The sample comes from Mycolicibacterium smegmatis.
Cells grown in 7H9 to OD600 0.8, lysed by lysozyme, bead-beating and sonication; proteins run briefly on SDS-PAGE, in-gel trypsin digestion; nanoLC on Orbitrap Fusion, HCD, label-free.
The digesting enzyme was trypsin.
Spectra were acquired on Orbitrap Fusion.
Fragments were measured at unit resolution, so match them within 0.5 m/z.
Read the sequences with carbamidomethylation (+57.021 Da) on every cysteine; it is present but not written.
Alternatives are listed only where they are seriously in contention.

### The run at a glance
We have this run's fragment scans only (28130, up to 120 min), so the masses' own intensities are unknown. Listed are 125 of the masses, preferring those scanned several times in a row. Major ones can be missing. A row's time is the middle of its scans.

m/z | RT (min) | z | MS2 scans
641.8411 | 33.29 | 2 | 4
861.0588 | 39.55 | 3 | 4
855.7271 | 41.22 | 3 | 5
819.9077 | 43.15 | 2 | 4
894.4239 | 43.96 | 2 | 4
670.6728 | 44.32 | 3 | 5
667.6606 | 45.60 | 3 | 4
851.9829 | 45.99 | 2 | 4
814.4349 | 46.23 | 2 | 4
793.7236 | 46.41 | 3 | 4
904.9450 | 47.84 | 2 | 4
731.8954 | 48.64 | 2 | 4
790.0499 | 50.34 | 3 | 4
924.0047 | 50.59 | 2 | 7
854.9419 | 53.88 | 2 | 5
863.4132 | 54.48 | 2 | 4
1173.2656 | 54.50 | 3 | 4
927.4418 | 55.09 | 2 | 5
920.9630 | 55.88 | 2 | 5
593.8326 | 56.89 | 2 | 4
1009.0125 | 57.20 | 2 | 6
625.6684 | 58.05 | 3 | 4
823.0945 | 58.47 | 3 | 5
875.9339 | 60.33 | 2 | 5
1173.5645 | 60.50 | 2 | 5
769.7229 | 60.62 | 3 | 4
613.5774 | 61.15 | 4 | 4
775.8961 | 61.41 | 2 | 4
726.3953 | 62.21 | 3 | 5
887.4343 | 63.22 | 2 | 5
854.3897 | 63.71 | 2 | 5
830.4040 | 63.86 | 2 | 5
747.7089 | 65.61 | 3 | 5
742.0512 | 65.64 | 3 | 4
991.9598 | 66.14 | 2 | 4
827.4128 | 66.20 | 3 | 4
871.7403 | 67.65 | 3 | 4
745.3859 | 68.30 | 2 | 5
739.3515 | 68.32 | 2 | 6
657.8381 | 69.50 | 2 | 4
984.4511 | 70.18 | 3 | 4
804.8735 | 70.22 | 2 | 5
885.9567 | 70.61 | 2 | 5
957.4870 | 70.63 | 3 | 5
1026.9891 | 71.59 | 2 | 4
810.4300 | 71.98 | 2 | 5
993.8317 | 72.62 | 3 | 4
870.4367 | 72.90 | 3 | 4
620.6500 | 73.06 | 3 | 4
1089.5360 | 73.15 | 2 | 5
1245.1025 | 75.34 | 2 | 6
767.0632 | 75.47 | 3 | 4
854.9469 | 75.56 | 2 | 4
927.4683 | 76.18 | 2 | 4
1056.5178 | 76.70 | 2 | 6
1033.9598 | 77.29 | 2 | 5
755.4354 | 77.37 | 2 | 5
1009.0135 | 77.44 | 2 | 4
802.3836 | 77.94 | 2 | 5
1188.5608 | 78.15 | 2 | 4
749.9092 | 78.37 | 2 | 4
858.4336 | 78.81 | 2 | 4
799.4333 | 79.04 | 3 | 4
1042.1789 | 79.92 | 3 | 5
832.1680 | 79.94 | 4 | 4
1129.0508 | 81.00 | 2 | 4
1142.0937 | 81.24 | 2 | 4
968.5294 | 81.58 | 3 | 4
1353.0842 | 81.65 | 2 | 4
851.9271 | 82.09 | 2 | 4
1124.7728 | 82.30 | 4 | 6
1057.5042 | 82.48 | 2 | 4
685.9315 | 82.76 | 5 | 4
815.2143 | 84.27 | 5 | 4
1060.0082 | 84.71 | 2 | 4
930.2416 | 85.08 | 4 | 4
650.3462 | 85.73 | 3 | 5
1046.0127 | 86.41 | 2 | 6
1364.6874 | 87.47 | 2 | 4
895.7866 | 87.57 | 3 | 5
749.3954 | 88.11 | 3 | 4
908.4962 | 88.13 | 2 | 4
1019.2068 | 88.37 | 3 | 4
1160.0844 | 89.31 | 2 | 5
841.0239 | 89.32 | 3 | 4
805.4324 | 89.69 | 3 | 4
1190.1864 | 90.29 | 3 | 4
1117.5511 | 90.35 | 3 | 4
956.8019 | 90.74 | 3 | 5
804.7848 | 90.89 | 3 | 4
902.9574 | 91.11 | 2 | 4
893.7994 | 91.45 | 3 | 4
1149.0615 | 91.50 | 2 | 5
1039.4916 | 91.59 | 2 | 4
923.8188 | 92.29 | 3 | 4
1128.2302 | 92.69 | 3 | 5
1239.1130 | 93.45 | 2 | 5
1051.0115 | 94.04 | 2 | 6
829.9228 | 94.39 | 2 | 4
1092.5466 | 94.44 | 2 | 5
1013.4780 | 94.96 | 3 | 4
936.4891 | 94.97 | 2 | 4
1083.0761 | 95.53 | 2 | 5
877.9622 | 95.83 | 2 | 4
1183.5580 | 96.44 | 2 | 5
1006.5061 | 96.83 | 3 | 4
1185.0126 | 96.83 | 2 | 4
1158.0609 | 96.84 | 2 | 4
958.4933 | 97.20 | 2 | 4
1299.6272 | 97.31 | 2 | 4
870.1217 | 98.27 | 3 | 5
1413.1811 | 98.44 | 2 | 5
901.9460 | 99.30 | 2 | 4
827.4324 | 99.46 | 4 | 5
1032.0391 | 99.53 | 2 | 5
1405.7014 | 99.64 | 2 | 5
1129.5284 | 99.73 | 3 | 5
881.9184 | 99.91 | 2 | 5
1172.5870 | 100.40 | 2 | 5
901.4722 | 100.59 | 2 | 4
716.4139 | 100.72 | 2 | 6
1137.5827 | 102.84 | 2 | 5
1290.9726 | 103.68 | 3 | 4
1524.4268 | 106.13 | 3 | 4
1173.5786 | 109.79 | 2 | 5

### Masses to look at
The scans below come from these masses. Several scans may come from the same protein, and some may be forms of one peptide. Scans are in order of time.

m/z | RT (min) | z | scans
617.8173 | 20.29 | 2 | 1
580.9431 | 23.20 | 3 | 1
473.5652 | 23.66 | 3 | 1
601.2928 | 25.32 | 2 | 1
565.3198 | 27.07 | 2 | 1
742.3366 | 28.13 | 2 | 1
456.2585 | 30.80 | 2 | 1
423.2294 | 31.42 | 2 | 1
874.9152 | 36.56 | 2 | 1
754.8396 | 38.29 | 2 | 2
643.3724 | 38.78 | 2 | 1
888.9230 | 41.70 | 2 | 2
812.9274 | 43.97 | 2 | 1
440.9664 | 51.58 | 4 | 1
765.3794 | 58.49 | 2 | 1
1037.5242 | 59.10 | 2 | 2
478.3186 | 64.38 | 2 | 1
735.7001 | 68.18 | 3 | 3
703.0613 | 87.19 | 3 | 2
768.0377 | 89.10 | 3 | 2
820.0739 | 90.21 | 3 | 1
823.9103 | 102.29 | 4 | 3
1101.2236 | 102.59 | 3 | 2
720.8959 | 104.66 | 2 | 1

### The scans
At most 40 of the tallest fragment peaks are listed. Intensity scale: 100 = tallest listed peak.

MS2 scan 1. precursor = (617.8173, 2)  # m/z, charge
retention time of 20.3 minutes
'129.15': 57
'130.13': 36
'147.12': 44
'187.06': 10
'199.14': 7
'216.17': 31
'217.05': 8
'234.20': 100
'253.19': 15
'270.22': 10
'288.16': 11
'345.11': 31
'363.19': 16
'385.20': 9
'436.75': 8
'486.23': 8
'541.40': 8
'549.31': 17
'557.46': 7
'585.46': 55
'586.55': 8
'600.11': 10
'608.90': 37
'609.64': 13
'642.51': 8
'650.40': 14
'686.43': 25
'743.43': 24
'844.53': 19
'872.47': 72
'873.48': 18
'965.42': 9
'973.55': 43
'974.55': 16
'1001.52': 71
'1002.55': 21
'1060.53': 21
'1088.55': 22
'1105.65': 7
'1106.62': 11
Labelled peaks: y_1 +K (147.12); y_2 +S (234.20); y_3 +E (363.19); y_5 +GE (549.31); y_6 +T (650.40); y_9 +DTV (965.42); b_2 +LR (270.22); b_3 +D (385.20); b_4 +T (486.23); b_5 +V (585.46); b_6 +T (686.43); b_7 +G (743.43); b_8 +E (872.47); b_8^2+ (436.75); b_9 +E (1001.52); b_10 +S (1088.55); y_1-18 (129.15); y_2-18 (216.17); b_2-17 (253.19); a_5 (557.46); a_8 (844.53); a_10 (1060.53); prec-18^2+ (608.90); b_5 13C (586.55); b_8 13C (873.48); b_9 13C (1002.55)
Likeliest peptide: LRDTVTGEESK (99%)

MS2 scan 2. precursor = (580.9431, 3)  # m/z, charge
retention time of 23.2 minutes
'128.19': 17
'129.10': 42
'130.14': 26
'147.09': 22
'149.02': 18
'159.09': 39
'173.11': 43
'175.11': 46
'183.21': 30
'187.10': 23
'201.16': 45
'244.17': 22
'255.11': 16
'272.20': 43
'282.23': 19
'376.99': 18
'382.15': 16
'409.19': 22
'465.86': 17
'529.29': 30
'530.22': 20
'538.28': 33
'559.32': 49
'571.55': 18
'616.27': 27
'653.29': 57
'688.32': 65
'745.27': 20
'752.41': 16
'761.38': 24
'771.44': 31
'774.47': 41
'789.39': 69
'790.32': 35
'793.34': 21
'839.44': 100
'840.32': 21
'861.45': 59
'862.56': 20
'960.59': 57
Labelled peaks: y_1 +R (175.11); y_2 +P (272.20); y_3 +H (409.19); y_4 +E (538.28); y_5 +D (653.29); y_6 +V (752.41); y_6^2+ (376.99); y_7 +S (839.44); b_3^2+ +TRD (187.10); b_5 +GE (559.32); b_6 +E (688.32); b_7 +T (789.39); y_2-17 (255.11); b_7 13C (790.32); y_7 13C (840.32)
Likeliest peptide: TRDGEETISVDEHPR (99%)

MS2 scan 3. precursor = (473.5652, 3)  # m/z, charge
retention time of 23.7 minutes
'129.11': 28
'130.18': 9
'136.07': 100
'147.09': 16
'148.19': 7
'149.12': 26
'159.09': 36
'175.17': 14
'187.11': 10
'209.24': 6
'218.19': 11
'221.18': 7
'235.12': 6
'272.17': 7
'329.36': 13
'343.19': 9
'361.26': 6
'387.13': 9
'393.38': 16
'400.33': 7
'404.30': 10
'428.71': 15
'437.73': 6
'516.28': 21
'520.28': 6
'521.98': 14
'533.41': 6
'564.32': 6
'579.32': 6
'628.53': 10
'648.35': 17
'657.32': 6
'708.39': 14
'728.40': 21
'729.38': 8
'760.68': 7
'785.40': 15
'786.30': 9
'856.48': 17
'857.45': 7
Labelled peaks: y_1 +K (147.09); y_3 +TR (404.30); y_4 +E (533.41); y_5 +D (648.35); y_6 +H (785.40); y_6^2+ (393.38); y_7 +A (856.48); y_7^2+ (428.71); y_8^2+ +W (521.98); y_10^3+ +GV (400.33); y_11^2+ +G (628.53); b_2 +YG (221.18); y_1-18 (129.11); y_4-17 (516.28); Y immonium (136.07); W immonium (159.09); y_6 13C (786.30); y_7 13C (857.45)
Likeliest peptide: YGGVWAHDETRK (99%)

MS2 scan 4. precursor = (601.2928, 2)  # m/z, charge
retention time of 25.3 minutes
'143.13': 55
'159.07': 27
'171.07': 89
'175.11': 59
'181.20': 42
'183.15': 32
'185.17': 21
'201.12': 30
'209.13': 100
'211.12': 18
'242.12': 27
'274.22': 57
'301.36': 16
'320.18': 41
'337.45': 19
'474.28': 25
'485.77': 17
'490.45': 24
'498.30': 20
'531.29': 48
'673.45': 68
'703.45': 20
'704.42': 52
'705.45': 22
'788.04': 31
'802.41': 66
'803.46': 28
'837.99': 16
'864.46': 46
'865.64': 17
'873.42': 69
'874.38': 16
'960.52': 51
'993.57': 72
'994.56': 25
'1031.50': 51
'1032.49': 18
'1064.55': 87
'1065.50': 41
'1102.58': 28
Labelled peaks: y_1 +R (175.11); y_6 (704.42); y_7 +C (864.46); y_8 +E (993.57); y_9 +A (1064.55); b_2 +HA (209.13); b_4 +EC (498.30); a_2 (181.20); b_3-18 or y_2-18 (320.18); y_6 13C (705.45); y_7 13C (865.64); y_8 13C (994.56); y_9 13C (1065.50)
Likeliest peptide: HAECPVVAYR (99%)

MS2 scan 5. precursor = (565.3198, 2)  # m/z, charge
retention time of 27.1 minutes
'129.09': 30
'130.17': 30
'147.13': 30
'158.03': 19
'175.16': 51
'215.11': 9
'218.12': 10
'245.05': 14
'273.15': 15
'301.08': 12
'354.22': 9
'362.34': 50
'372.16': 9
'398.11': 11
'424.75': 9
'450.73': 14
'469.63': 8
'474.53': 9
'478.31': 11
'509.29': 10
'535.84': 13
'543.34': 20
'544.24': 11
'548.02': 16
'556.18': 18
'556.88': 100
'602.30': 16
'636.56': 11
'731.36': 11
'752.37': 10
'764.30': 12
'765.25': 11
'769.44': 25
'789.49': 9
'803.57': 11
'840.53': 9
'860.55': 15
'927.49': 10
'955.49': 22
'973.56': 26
Labelled peaks: y_1 +R (175.16); y_6 (602.30); y_7 +E (731.36); y_8 +E (860.55); y_9 +L (973.56); b_7 (769.44); b_9 +VS (955.49); b_7-17 (752.37); a_1 (129.09); a_8 (840.53); a_9 (927.49); b_9^2+ or y_9-18^2+ (478.31)
Likeliest peptide: RLEEAGLVSR (99%)

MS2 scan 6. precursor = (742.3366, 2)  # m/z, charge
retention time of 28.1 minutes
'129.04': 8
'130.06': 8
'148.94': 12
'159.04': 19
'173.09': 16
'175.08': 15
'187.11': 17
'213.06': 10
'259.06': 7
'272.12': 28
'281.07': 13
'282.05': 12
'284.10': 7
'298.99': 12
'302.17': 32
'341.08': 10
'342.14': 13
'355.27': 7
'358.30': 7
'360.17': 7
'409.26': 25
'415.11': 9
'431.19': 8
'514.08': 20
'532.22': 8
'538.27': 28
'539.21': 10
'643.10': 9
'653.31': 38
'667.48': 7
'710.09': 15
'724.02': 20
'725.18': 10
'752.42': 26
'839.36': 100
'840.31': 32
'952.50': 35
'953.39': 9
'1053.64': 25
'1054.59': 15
Relative to scan 2, this peptide measures about 257.15 Da lighter. Recurring here: scan 2's y_1, y_2, y_3, y_4, y_5, y_6 and y_7. Shifted by that mass: that scan's b_5 to 302.17 (b_3 here), b_6 to 431.19 (b_4 here), b_7 to 532.22 (b_5 here).
Labelled peaks: y_1 +R (175.08); y_2 +P (272.12); y_3 +H (409.26); y_4 +E (538.27); y_5 +D (653.31); y_6 +V (752.42); y_7 +S (839.36); y_8 +I (952.50); y_9 +T (1053.64); b_2 +DG (173.09); b_3 +E (302.17); b_4 +E (431.19); b_5 +T (532.22); b_3-18 (284.10); b_5-18 (514.08); y_4 13C (539.21); y_7 13C (840.31); y_8 13C (953.39); y_9 13C (1054.59)
Likeliest peptide: DGEETISVDEHPR (99%)

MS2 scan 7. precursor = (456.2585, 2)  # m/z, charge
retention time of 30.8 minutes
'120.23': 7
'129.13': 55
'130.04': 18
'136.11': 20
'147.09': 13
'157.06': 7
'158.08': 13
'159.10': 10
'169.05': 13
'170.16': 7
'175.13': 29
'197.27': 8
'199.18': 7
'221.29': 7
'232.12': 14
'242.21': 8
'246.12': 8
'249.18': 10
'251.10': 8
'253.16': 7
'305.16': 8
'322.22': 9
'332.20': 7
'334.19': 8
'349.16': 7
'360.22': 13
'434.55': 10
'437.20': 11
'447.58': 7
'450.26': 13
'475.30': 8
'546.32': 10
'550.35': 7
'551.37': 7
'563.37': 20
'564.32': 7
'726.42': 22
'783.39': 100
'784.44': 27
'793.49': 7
Labelled peaks: y_1 +R (175.13); y_2 +F (322.22); y_3 +Q (450.26); y_4 +L (563.37); y_5 +Y (726.42); y_6 +G (783.39); b_3 +KGY (349.16); y_1-18 (157.06); y_2-17 (305.16); y_4-17 (546.32); b_2-17 (169.05); b_3-17 (332.20); a_2 or y_1-17 (158.08); F immonium (120.23); Y immonium (136.11); y_4 13C (564.32); y_6 13C (784.44)
Likeliest peptide: KGYLQFR (99%)

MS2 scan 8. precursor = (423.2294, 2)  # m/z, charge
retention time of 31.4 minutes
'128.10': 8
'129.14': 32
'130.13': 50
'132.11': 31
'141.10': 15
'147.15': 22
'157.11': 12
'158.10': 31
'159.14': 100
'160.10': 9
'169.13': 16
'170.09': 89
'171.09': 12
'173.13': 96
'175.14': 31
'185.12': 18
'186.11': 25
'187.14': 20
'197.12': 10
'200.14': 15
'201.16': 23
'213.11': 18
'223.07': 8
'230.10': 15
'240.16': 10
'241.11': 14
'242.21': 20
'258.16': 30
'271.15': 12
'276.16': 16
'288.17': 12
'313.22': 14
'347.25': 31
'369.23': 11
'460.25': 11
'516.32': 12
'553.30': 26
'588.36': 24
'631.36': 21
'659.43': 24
Labelled peaks: y_1 +K (147.15); y_2 +E (276.16); y_3 +A (347.25); y_4 +L (460.25); y_6 +GA (588.36); y_7 +A (659.43); b_2 +WA (258.16); y_1-18 (129.14); y_1-17 (130.13); b_2-18 (240.16); a_2 (230.10)
Likeliest peptide: WAGALAEK (99%)

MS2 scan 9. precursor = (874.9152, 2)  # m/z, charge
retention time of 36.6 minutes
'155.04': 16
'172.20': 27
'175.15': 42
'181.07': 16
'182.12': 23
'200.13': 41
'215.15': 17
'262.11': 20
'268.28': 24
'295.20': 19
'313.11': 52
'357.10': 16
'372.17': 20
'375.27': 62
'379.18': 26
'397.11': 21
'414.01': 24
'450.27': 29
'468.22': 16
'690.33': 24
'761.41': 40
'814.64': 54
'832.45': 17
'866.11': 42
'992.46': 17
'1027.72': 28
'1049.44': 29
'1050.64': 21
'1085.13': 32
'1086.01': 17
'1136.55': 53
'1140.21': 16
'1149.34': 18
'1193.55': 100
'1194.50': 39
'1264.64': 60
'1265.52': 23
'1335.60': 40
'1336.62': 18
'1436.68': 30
Labelled peaks: y_1 +R (175.15); y_3 +AE (375.27); y_6 +SID (690.33); y_7 +A (761.41); y_8 +A (832.45); y_9 +C (992.46); y_10 +G (1049.44); y_11 +S (1136.55); y_12 +G (1193.55); y_13 +A (1264.64); y_14 +A (1335.60); y_15 +T (1436.68); b_2 +QA (200.13); b_3 +I (313.11); b_2-18 (182.12); b_3-18 (295.20); b_4-17 (397.11); b_5-17 (468.22); a_2 (172.20); prec-18^2+ (866.11); y_12 13C (1194.50); y_13 13C (1265.52); y_14 13C (1336.62)
Likeliest peptide: QAITAAGSGCAASIDAER (99%)

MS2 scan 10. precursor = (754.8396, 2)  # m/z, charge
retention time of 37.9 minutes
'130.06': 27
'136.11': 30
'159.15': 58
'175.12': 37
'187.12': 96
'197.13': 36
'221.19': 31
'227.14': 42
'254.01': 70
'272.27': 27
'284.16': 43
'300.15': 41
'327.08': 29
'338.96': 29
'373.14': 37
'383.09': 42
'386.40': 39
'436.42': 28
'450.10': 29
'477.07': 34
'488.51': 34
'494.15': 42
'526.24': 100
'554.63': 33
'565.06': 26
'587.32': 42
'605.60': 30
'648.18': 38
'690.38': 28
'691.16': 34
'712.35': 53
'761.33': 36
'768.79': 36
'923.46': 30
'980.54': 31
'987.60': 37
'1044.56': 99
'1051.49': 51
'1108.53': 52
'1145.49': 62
Labelled peaks: y_1 +R (175.12); y_3 +QM[Oxidation] (450.10); y_5 +M[Oxidation]D (712.35); y_8 +PEL (1051.49); y_8^2+ (526.24); y_9 +G (1108.53); y_10^2+ +T (605.60); y_12^2+ +GI (690.38); b_2 +EG (187.12); b_3 +I (300.15); a_2 (159.15); a_3 (272.27)
Likeliest peptide: EGITGPELM[Oxidation]DQM[Oxidation]R (99%)

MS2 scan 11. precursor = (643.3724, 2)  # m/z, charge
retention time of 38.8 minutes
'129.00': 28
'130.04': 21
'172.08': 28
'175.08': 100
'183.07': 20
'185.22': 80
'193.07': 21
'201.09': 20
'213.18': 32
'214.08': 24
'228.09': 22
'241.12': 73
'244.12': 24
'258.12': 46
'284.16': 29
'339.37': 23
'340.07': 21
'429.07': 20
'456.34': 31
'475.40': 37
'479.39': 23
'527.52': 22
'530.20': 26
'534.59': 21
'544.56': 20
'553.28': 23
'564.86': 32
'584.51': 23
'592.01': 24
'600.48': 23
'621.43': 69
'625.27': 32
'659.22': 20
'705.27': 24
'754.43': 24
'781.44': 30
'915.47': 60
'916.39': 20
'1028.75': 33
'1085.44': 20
Labelled peaks: y_1 +R (175.08); y_6 (705.27); y_8 +PL (915.47); y_9 +L (1028.75); b_2 +TR (258.12); y_2-18 (228.09); b_2-17 (241.12); y_8 13C (916.39)
Likeliest peptide: TRLPLPYAQAR (99%)

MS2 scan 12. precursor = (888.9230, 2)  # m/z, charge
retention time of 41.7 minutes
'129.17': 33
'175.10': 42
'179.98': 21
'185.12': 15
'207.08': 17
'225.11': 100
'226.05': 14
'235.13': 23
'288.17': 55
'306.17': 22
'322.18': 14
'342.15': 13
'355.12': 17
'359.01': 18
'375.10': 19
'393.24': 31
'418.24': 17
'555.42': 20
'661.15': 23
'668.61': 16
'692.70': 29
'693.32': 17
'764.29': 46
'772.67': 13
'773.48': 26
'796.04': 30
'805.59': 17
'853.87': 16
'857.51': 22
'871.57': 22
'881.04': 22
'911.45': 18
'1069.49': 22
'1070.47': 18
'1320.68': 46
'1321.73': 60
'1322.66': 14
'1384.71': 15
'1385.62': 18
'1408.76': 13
Labelled peaks: y_1 +R (175.10); y_3 +GW (418.24); y_7 (911.45); y_9 +GT (1069.49); y_12 +PM[Oxidation]A (1384.71); y_12^2+ (692.70); y_15^2+ +PHS (853.87); b_3 +APH (306.17); b_4 +S (393.24); y_14-18^2+ (796.04); b_3-18 (288.17); b_4-18 (375.10); y_4 or b_11^2+ (555.42); y_9 13C (1070.47)
Likeliest peptide: APHSPM[Oxidation]AGTGWLHGWR (99%)

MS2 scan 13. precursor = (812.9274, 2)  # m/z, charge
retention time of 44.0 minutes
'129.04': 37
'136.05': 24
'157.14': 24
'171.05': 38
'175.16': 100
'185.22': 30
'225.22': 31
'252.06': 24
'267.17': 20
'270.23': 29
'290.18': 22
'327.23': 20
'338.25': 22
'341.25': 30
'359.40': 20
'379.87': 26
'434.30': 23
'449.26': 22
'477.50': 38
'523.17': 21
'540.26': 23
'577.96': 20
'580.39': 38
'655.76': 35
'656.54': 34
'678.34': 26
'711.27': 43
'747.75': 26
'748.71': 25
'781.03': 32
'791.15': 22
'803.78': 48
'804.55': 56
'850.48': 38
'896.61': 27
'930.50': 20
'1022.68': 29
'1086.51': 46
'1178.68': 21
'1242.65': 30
Labelled peaks: y_1 +R (175.16); y_4 +HVE (540.26); y_8 (930.50); y_10 +GV (1086.51); y_12 +GV (1242.65); y_13^2+ +L (678.34); b_2 +VA (171.05); b_3 +V (270.23); y_1-18 (157.14); b_3-18 (252.06); prec-18^2+ (803.78)
Likeliest peptide: VAVLGVGVM[Oxidation]GADHVER (99%)

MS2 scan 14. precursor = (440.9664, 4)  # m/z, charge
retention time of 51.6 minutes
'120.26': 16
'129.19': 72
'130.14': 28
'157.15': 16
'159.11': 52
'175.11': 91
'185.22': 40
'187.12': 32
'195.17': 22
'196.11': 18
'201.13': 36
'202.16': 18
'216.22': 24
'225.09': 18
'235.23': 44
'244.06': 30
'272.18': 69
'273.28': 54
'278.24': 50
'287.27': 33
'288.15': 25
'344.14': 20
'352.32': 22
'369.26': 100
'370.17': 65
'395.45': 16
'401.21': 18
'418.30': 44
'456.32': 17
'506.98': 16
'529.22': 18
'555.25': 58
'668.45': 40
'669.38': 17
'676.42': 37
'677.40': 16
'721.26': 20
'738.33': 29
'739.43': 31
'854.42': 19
Labelled peaks: y_1 +R (175.11); y_3 +GW (418.30); y_4 +H (555.25); y_5 +L (668.45); y_6 +W (854.42); y_7^2+ +G (456.32); y_8^2+ +T (506.98); y_1-18 (157.15); y_2-17 (344.14); y_3-17 (401.21); a_3 or y_4^2+ (278.24); W immonium (159.11); y_5 13C (669.38)
Likeliest peptide: APHSPMAGTGWLHGWR (90%)

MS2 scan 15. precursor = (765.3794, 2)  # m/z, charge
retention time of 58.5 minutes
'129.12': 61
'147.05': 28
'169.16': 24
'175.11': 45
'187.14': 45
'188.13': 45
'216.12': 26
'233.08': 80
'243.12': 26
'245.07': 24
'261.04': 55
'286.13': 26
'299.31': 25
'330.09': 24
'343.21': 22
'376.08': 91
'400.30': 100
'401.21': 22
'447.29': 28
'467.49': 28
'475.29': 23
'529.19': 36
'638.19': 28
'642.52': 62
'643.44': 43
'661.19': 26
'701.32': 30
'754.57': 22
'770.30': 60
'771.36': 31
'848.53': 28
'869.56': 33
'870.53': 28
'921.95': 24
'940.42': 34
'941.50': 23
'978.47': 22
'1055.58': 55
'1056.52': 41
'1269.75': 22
Labelled peaks: y_1 +K (147.05); y_3 +PV (343.21); y_4 +G (400.30); y_5 +E (529.19); y_6 +L (642.52); y_7 +Q (770.30); y_8 +V (869.56); y_9 +A (940.42); y_10 +D (1055.58); y_12 +DV (1269.75); b_2 +ME (261.04); b_3 +D (376.08); b_4 +V (475.29); b_6 +DA (661.19); y_1-18 (129.12); b_2-18 (243.12); a_2 (233.08); a_4 (447.29); y_4 13C (401.21); y_7 13C (771.36); y_9 13C (941.50); y_10 13C (1056.52)
Likeliest peptide: MEDVDAVQLEGPVK (99%)

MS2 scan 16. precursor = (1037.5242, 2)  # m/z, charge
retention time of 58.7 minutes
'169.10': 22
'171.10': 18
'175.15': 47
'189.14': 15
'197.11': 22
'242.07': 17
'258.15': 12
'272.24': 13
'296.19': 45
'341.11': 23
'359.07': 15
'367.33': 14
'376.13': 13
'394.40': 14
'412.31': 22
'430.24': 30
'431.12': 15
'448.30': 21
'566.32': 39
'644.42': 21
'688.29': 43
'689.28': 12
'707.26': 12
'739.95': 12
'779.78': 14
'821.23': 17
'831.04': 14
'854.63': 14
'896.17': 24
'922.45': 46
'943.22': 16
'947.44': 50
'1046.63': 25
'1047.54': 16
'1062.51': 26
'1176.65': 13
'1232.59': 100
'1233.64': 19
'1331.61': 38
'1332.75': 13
Labelled peaks: y_1 +R (175.15); y_7 (688.29); y_10 +GSD (947.44); y_11 +D (1062.51); y_13 +GI (1232.59); y_14 +V (1331.61); b_2 +ST (189.14); b_5 +STA (448.30); b_7 +PV (644.42); b_2-18 (171.10); b_3-18 (258.15); b_4-18 (359.07); b_5-18 (430.24); y_7 13C (689.28); y_13 13C (1233.64); y_14 13C (1332.75)
Likeliest peptide: STSTAPVVVGIDGSDSAVNAAR (90%)

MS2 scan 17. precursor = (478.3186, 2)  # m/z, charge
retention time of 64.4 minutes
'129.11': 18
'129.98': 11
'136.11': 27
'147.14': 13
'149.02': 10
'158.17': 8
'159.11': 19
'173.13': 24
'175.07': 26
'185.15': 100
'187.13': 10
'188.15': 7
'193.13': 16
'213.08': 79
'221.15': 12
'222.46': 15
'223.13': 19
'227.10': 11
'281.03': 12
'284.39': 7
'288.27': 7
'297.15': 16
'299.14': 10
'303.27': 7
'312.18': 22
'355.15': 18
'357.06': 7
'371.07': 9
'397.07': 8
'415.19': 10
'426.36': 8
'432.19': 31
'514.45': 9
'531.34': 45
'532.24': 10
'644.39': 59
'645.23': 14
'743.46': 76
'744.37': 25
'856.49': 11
Labelled peaks: y_1 +R (175.07); y_2 +L (288.27); y_4 +GS (432.19); y_5 +V (531.34); y_6 +L (644.39); y_7 +V (743.46); y_8 +L (856.49); b_2 +VL (213.08); b_3 +V (312.18); y_1-17 (158.17); y_3-18 (357.06); y_4-17 (415.19); a_2 (185.15); y_5 13C (532.24); y_6 13C (645.23); y_7 13C (744.37)
Likeliest peptide: VLVLVGSLR (99%)

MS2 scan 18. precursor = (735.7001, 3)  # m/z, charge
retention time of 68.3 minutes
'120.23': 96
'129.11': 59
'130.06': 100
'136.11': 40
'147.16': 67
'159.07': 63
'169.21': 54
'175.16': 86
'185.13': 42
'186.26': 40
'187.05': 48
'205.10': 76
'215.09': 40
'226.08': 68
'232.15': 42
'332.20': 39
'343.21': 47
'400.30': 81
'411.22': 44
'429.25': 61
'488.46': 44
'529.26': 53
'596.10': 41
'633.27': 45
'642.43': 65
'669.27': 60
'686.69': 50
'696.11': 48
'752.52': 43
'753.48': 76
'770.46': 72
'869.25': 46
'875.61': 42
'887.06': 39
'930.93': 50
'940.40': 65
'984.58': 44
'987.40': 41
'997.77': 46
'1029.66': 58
Against scan 15, this peptide measures about 675.33 Da heavier. Shared peaks include that scan's y_1, y_3, y_4, y_5, y_6, y_7 and y_9.
Labelled peaks: y_1 +K (147.16); y_3 +PV (343.21); y_4 +G (400.30); y_5 +E (529.26); y_6 +L (642.43); y_7 +Q (770.46); y_9 +AV (940.40); y_19^2+ (1029.66); b_2 +FG (205.10); b_11^2+ (633.27); b_12^2+ +A (669.27); y_1-18 (129.11); F immonium (120.23)
Likeliest peptide: FGADLRM[Oxidation]EDVDAVQLEGPVK (90%)

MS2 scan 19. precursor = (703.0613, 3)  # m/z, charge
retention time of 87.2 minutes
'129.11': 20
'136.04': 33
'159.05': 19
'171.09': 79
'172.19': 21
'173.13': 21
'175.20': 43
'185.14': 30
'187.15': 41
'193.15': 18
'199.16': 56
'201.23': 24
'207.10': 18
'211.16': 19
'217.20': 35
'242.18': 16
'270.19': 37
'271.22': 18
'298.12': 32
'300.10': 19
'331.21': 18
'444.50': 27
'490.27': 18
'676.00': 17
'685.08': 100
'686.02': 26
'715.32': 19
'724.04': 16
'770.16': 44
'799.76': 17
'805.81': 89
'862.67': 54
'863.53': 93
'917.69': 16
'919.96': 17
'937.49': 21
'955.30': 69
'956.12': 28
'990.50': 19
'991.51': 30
Labelled peaks: y_1 +R (175.20); y_2 +R (331.21); y_12^2+ (685.08); y_14^2+ +GL (770.16); y_15^2+ +A (805.81); y_17^2+ +LD (919.96); y_18^2+ +A (955.30); b_2 +VV (199.16); b_3 +A (270.19); y_12-18^2+ (676.00); a_2 (171.09); a_3 (242.18)
Likeliest peptide: VVALDAGLPITVPGMQVDRR (90%)

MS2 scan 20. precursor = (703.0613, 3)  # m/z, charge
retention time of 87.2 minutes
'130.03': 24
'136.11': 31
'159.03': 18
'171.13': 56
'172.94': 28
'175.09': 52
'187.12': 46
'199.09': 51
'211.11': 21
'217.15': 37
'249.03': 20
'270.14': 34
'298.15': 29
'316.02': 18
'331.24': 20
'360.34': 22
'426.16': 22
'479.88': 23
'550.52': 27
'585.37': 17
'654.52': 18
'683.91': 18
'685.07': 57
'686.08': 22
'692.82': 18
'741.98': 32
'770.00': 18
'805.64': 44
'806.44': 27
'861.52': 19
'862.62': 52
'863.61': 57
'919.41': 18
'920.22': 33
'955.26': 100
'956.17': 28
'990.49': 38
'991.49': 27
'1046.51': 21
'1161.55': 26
Same precursor as scan 19 and at about the same time. Recurring here: that scan's b_2, b_3, y_1, y_2, y_12^2+, y_14^2+, y_15^2+ and y_18^2+.
Labelled peaks: y_1 +R (175.09); y_2 +R (331.24); y_7 (861.52); y_8^2+ +P (479.88); y_12^2+ (685.07); y_14^2+ +GL (770.00); y_15^2+ +A (805.64); y_17^2+ +LD (919.41); y_18^2+ +A (955.26); b_2 +VV (199.09); b_3 +A (270.14); a_2 (171.13)
Likeliest peptide: VVALDAGLPITVPGMQVDRR (99%)

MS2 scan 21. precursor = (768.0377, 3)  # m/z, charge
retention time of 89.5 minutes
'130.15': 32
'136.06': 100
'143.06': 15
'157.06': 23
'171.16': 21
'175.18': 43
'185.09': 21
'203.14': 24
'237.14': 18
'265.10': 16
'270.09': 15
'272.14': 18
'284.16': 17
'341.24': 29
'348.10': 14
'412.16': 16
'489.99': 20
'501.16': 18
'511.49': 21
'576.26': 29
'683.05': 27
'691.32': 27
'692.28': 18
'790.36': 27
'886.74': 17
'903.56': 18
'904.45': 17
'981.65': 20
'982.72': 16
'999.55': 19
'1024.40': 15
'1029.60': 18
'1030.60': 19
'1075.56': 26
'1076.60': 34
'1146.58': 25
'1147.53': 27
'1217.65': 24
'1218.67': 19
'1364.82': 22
Labelled peaks: y_1 +R (175.18); y_4 +HTY (576.26); y_5 +D (691.32); y_6 +V (790.36); y_7 +L (903.56); y_9 +GD (1075.56); y_10 +A (1146.58); y_11 +A (1217.65); y_12 +F (1364.82); y_12^2+ (683.05); b_2 +TT (203.14); y_1-18 (157.06); b_2-18 (185.09); b_3-18 (348.10); Y immonium (136.06); y_11 13C (1218.67)
Likeliest peptide: TTYTSLDGVFAAGDLVDHTYR (99%)

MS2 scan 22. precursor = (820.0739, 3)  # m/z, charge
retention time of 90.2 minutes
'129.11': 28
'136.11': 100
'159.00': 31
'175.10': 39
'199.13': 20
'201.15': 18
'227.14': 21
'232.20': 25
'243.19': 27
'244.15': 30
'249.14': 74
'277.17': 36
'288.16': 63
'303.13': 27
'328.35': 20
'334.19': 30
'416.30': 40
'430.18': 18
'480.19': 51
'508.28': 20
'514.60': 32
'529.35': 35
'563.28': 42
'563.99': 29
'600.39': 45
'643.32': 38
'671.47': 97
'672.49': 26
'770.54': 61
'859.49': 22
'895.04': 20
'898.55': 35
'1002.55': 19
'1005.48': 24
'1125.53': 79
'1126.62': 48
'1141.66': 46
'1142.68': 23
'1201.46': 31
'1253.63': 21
Labelled peaks: y_1 +R (175.10); y_2 +L (288.16); y_9 (1125.53); y_9^2+ (563.28); y_11 +GA (1253.63); y_13^3+ +IA (480.19); b_2 +YI (277.17); b_3 +G (334.19); a_2 (249.14); Y immonium (136.11); y_9 13C (1126.62)
Likeliest peptide: YIGVMADAAEIAGAPPEYVHDLR (90%)

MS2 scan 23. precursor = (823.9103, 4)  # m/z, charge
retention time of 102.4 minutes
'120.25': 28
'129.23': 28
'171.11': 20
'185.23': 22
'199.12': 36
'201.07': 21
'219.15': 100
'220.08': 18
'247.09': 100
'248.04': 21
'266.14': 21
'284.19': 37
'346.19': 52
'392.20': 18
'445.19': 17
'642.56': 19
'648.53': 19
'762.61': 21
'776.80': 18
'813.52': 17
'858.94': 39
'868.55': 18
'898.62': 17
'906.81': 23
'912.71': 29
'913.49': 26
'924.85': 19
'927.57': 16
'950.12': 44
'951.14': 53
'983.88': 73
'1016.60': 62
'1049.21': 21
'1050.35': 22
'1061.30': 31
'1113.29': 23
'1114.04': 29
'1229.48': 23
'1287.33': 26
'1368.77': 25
Labelled peaks: y_2 +HK (284.19); y_3^2+ +I (199.12); y_11^2+ (648.53); y_13^2+ +LD (762.61); y_18^2+ (1049.21); y_19^2+ +K (1113.29); y_21^2+ +MT (1229.48); y_23^3+ +YD (912.71); y_24^3+ +L (950.12); y_26^3+ +VV (1016.60); b_2 +VF (247.09); b_3 +V (346.19); b_4 +V (445.19); y_1-18 (129.23); y_2-18 (266.14); a_2 (219.15); F immonium (120.25)
Likeliest peptide: VFVVLYDMTKEDEEALDRWEGAELGIHK (90%)

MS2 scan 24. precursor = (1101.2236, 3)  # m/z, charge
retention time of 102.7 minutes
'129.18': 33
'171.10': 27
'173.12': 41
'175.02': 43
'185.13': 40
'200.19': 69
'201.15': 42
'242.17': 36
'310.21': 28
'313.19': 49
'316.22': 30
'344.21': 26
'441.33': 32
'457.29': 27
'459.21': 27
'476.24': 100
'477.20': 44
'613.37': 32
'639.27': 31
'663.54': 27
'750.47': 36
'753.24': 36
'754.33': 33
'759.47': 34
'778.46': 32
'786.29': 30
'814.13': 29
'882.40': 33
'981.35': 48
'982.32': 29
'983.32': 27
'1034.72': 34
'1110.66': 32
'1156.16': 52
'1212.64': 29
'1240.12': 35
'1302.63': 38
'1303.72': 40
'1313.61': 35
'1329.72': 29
Labelled peaks: y_1 +R (175.02); y_4 +PGF (476.24); y_5 +Y (639.27); y_6 +N (753.24); y_7 +E (882.40); y_8 +V (981.35); b_2 +AQ (200.19); b_3 +L (313.19); b_4 +K (441.33); b_7 +PLV (750.47); y_4-17 (459.21); b_15-18^2+ (778.46); b_16-18^2+ (814.13); y_4 13C (477.20); y_8 13C (982.32)
Likeliest peptide: AQLKPLVFEGTQFGGALMTTTEVENYPGFR (90%)

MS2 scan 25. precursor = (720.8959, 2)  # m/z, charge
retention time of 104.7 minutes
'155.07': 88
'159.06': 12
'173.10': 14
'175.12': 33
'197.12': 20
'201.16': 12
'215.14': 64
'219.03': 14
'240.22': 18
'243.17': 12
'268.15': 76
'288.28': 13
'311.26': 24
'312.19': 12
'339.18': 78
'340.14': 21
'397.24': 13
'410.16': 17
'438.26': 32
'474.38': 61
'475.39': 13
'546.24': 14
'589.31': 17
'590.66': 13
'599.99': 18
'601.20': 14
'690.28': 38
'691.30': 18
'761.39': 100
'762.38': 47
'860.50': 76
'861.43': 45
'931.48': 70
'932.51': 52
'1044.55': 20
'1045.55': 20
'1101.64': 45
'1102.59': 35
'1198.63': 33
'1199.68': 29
Labelled peaks: y_1 +R (175.12); y_2 +L (288.28); y_3 +W (474.38); y_4 +D (589.31); y_5 +T (690.28); y_6 +A (761.39); y_7 +V (860.50); y_8 +A (931.48); y_9 +L (1044.55); y_10 +G (1101.64); y_11 +P (1198.63); y_11^2+ (599.99); b_2 +EL (243.17); b_3 +P (340.14); b_4 +G (397.24); a_2 (215.14); W immonium (159.06); y_3 13C (475.39); y_5 13C (691.30); y_6 13C (762.38); y_7 13C (861.43); y_8 13C (932.51); y_10 13C (1102.59); y_11 13C (1199.68)
Likeliest peptide: ELPGLAVATDWLR (99%)

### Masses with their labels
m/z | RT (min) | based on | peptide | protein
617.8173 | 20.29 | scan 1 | LRDTVTGEESK | trxB
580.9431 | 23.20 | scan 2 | TRDGEETISVDEHPR | Probable acetyl-CoA acetyltransferase (A0QUH3)
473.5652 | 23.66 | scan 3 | YGGVWAHDETRK | NADPH-dependent FMN reductase (I7FIU5)
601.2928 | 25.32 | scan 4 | HAECPVVAYR | Universal stress protein family protein (A0R478)
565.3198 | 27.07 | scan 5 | RLEEAGLVSR | MarR-family transcriptional regulator (I7GC92)
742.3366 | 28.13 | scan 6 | DGEETISVDEHPR | Probable acetyl-CoA acetyltransferase (A0QUH3)
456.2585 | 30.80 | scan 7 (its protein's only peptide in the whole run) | KGYLQFR | DUF1214 domain-containing protein (A0R4S0) (rests on one peptide)
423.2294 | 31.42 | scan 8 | WAGALAEK | Universal stress protein family protein (A0R478)
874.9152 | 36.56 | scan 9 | QAITAAGSGCAASIDAER | trxB
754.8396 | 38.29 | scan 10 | EGITGPELM[Oxidation]DQM[Oxidation]R | trxB
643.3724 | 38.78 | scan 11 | TRLPLPYAQAR | MarR-family transcriptional regulator (I7GC92)
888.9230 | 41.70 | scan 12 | APHSPM[Oxidation]AGTGWLHGWR | Gamma-glutamylcyclotransferase (A0QT68)
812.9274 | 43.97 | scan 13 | VAVLGVGVM[Oxidation]GADHVER | iolG
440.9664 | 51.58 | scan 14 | APHSPMAGTGWLHGWR | Gamma-glutamylcyclotransferase (A0QT68)
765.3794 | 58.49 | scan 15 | MEDVDAVQLEGPVK | trxB
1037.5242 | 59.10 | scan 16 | STSTAPVVVGIDGSDSAVNAAR | Universal stress protein family protein (A0R478)
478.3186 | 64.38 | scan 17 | VLVLVGSLR | NADPH-dependent FMN reductase (I7FIU5)
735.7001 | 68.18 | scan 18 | FGADLRM[Oxidation]EDVDAVQLEGPVK | trxB
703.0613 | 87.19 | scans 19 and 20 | VVALDAGLPITVPGMQVDRR | Probable acetyl-CoA acetyltransferase (A0QUH3)
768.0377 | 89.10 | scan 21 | TTYTSLDGVFAAGDLVDHTYR | trxB
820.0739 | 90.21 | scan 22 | YIGVMADAAEIAGAPPEYVHDLR | Gamma-glutamylcyclotransferase (A0QT68)
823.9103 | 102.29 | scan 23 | VFVVLYDMTKEDEEALDRWEGAELGIHK | Gamma-glutamylcyclotransferase (A0QT68)
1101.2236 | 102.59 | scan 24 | AQLKPLVFEGTQFGGALMTTTEVENYPGFR | trxB
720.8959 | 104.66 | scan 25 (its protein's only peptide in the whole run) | ELPGLAVATDWLR | Aminoglycoside phosphotransferase (I7G645) (rests on one peptide)

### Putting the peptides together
- Scans 1, 9, 10, 15, 18, 21 and 24: 7 peptides of Thioredoxin reductase (trxB, I7FW12). These scans cover residues 29-71, 77-96, 220-230 and 267-305 of its 311 residues.
- Scans 2, 6, 19 and 20: 3 peptides of Probable acetyl-CoA acetyltransferase (MSMEG_2207, A0QUH3). These scans cover residues 70-89 and 212-226 of its 407 residues.
- Scans 3 and 17: 2 peptides of NADPH-dependent FMN reductase (MSMEI_0987, I7FIU5). These scans cover residues 6-14 and 120-131 of its 187 residues.
- Scans 4, 8 and 16: 3 peptides of Universal stress protein family protein (MSMEG_5733, A0R478). These scans cover residues 2-31 and 136-145 of its 292 residues.
- Scans 5 and 11: 2 peptides of MarR-family transcriptional regulator (MSMEI_4361, I7GC92). These scans cover residues 36-46 and 79-88 of its 159 residues.
- Scans 12, 14, 22 and 23: 3 peptides of Gamma-glutamylcyclotransferase (MSMEG_1734, A0QT68). These scans cover residues 20-35, 60-87 and 124-146 of its 155 residues.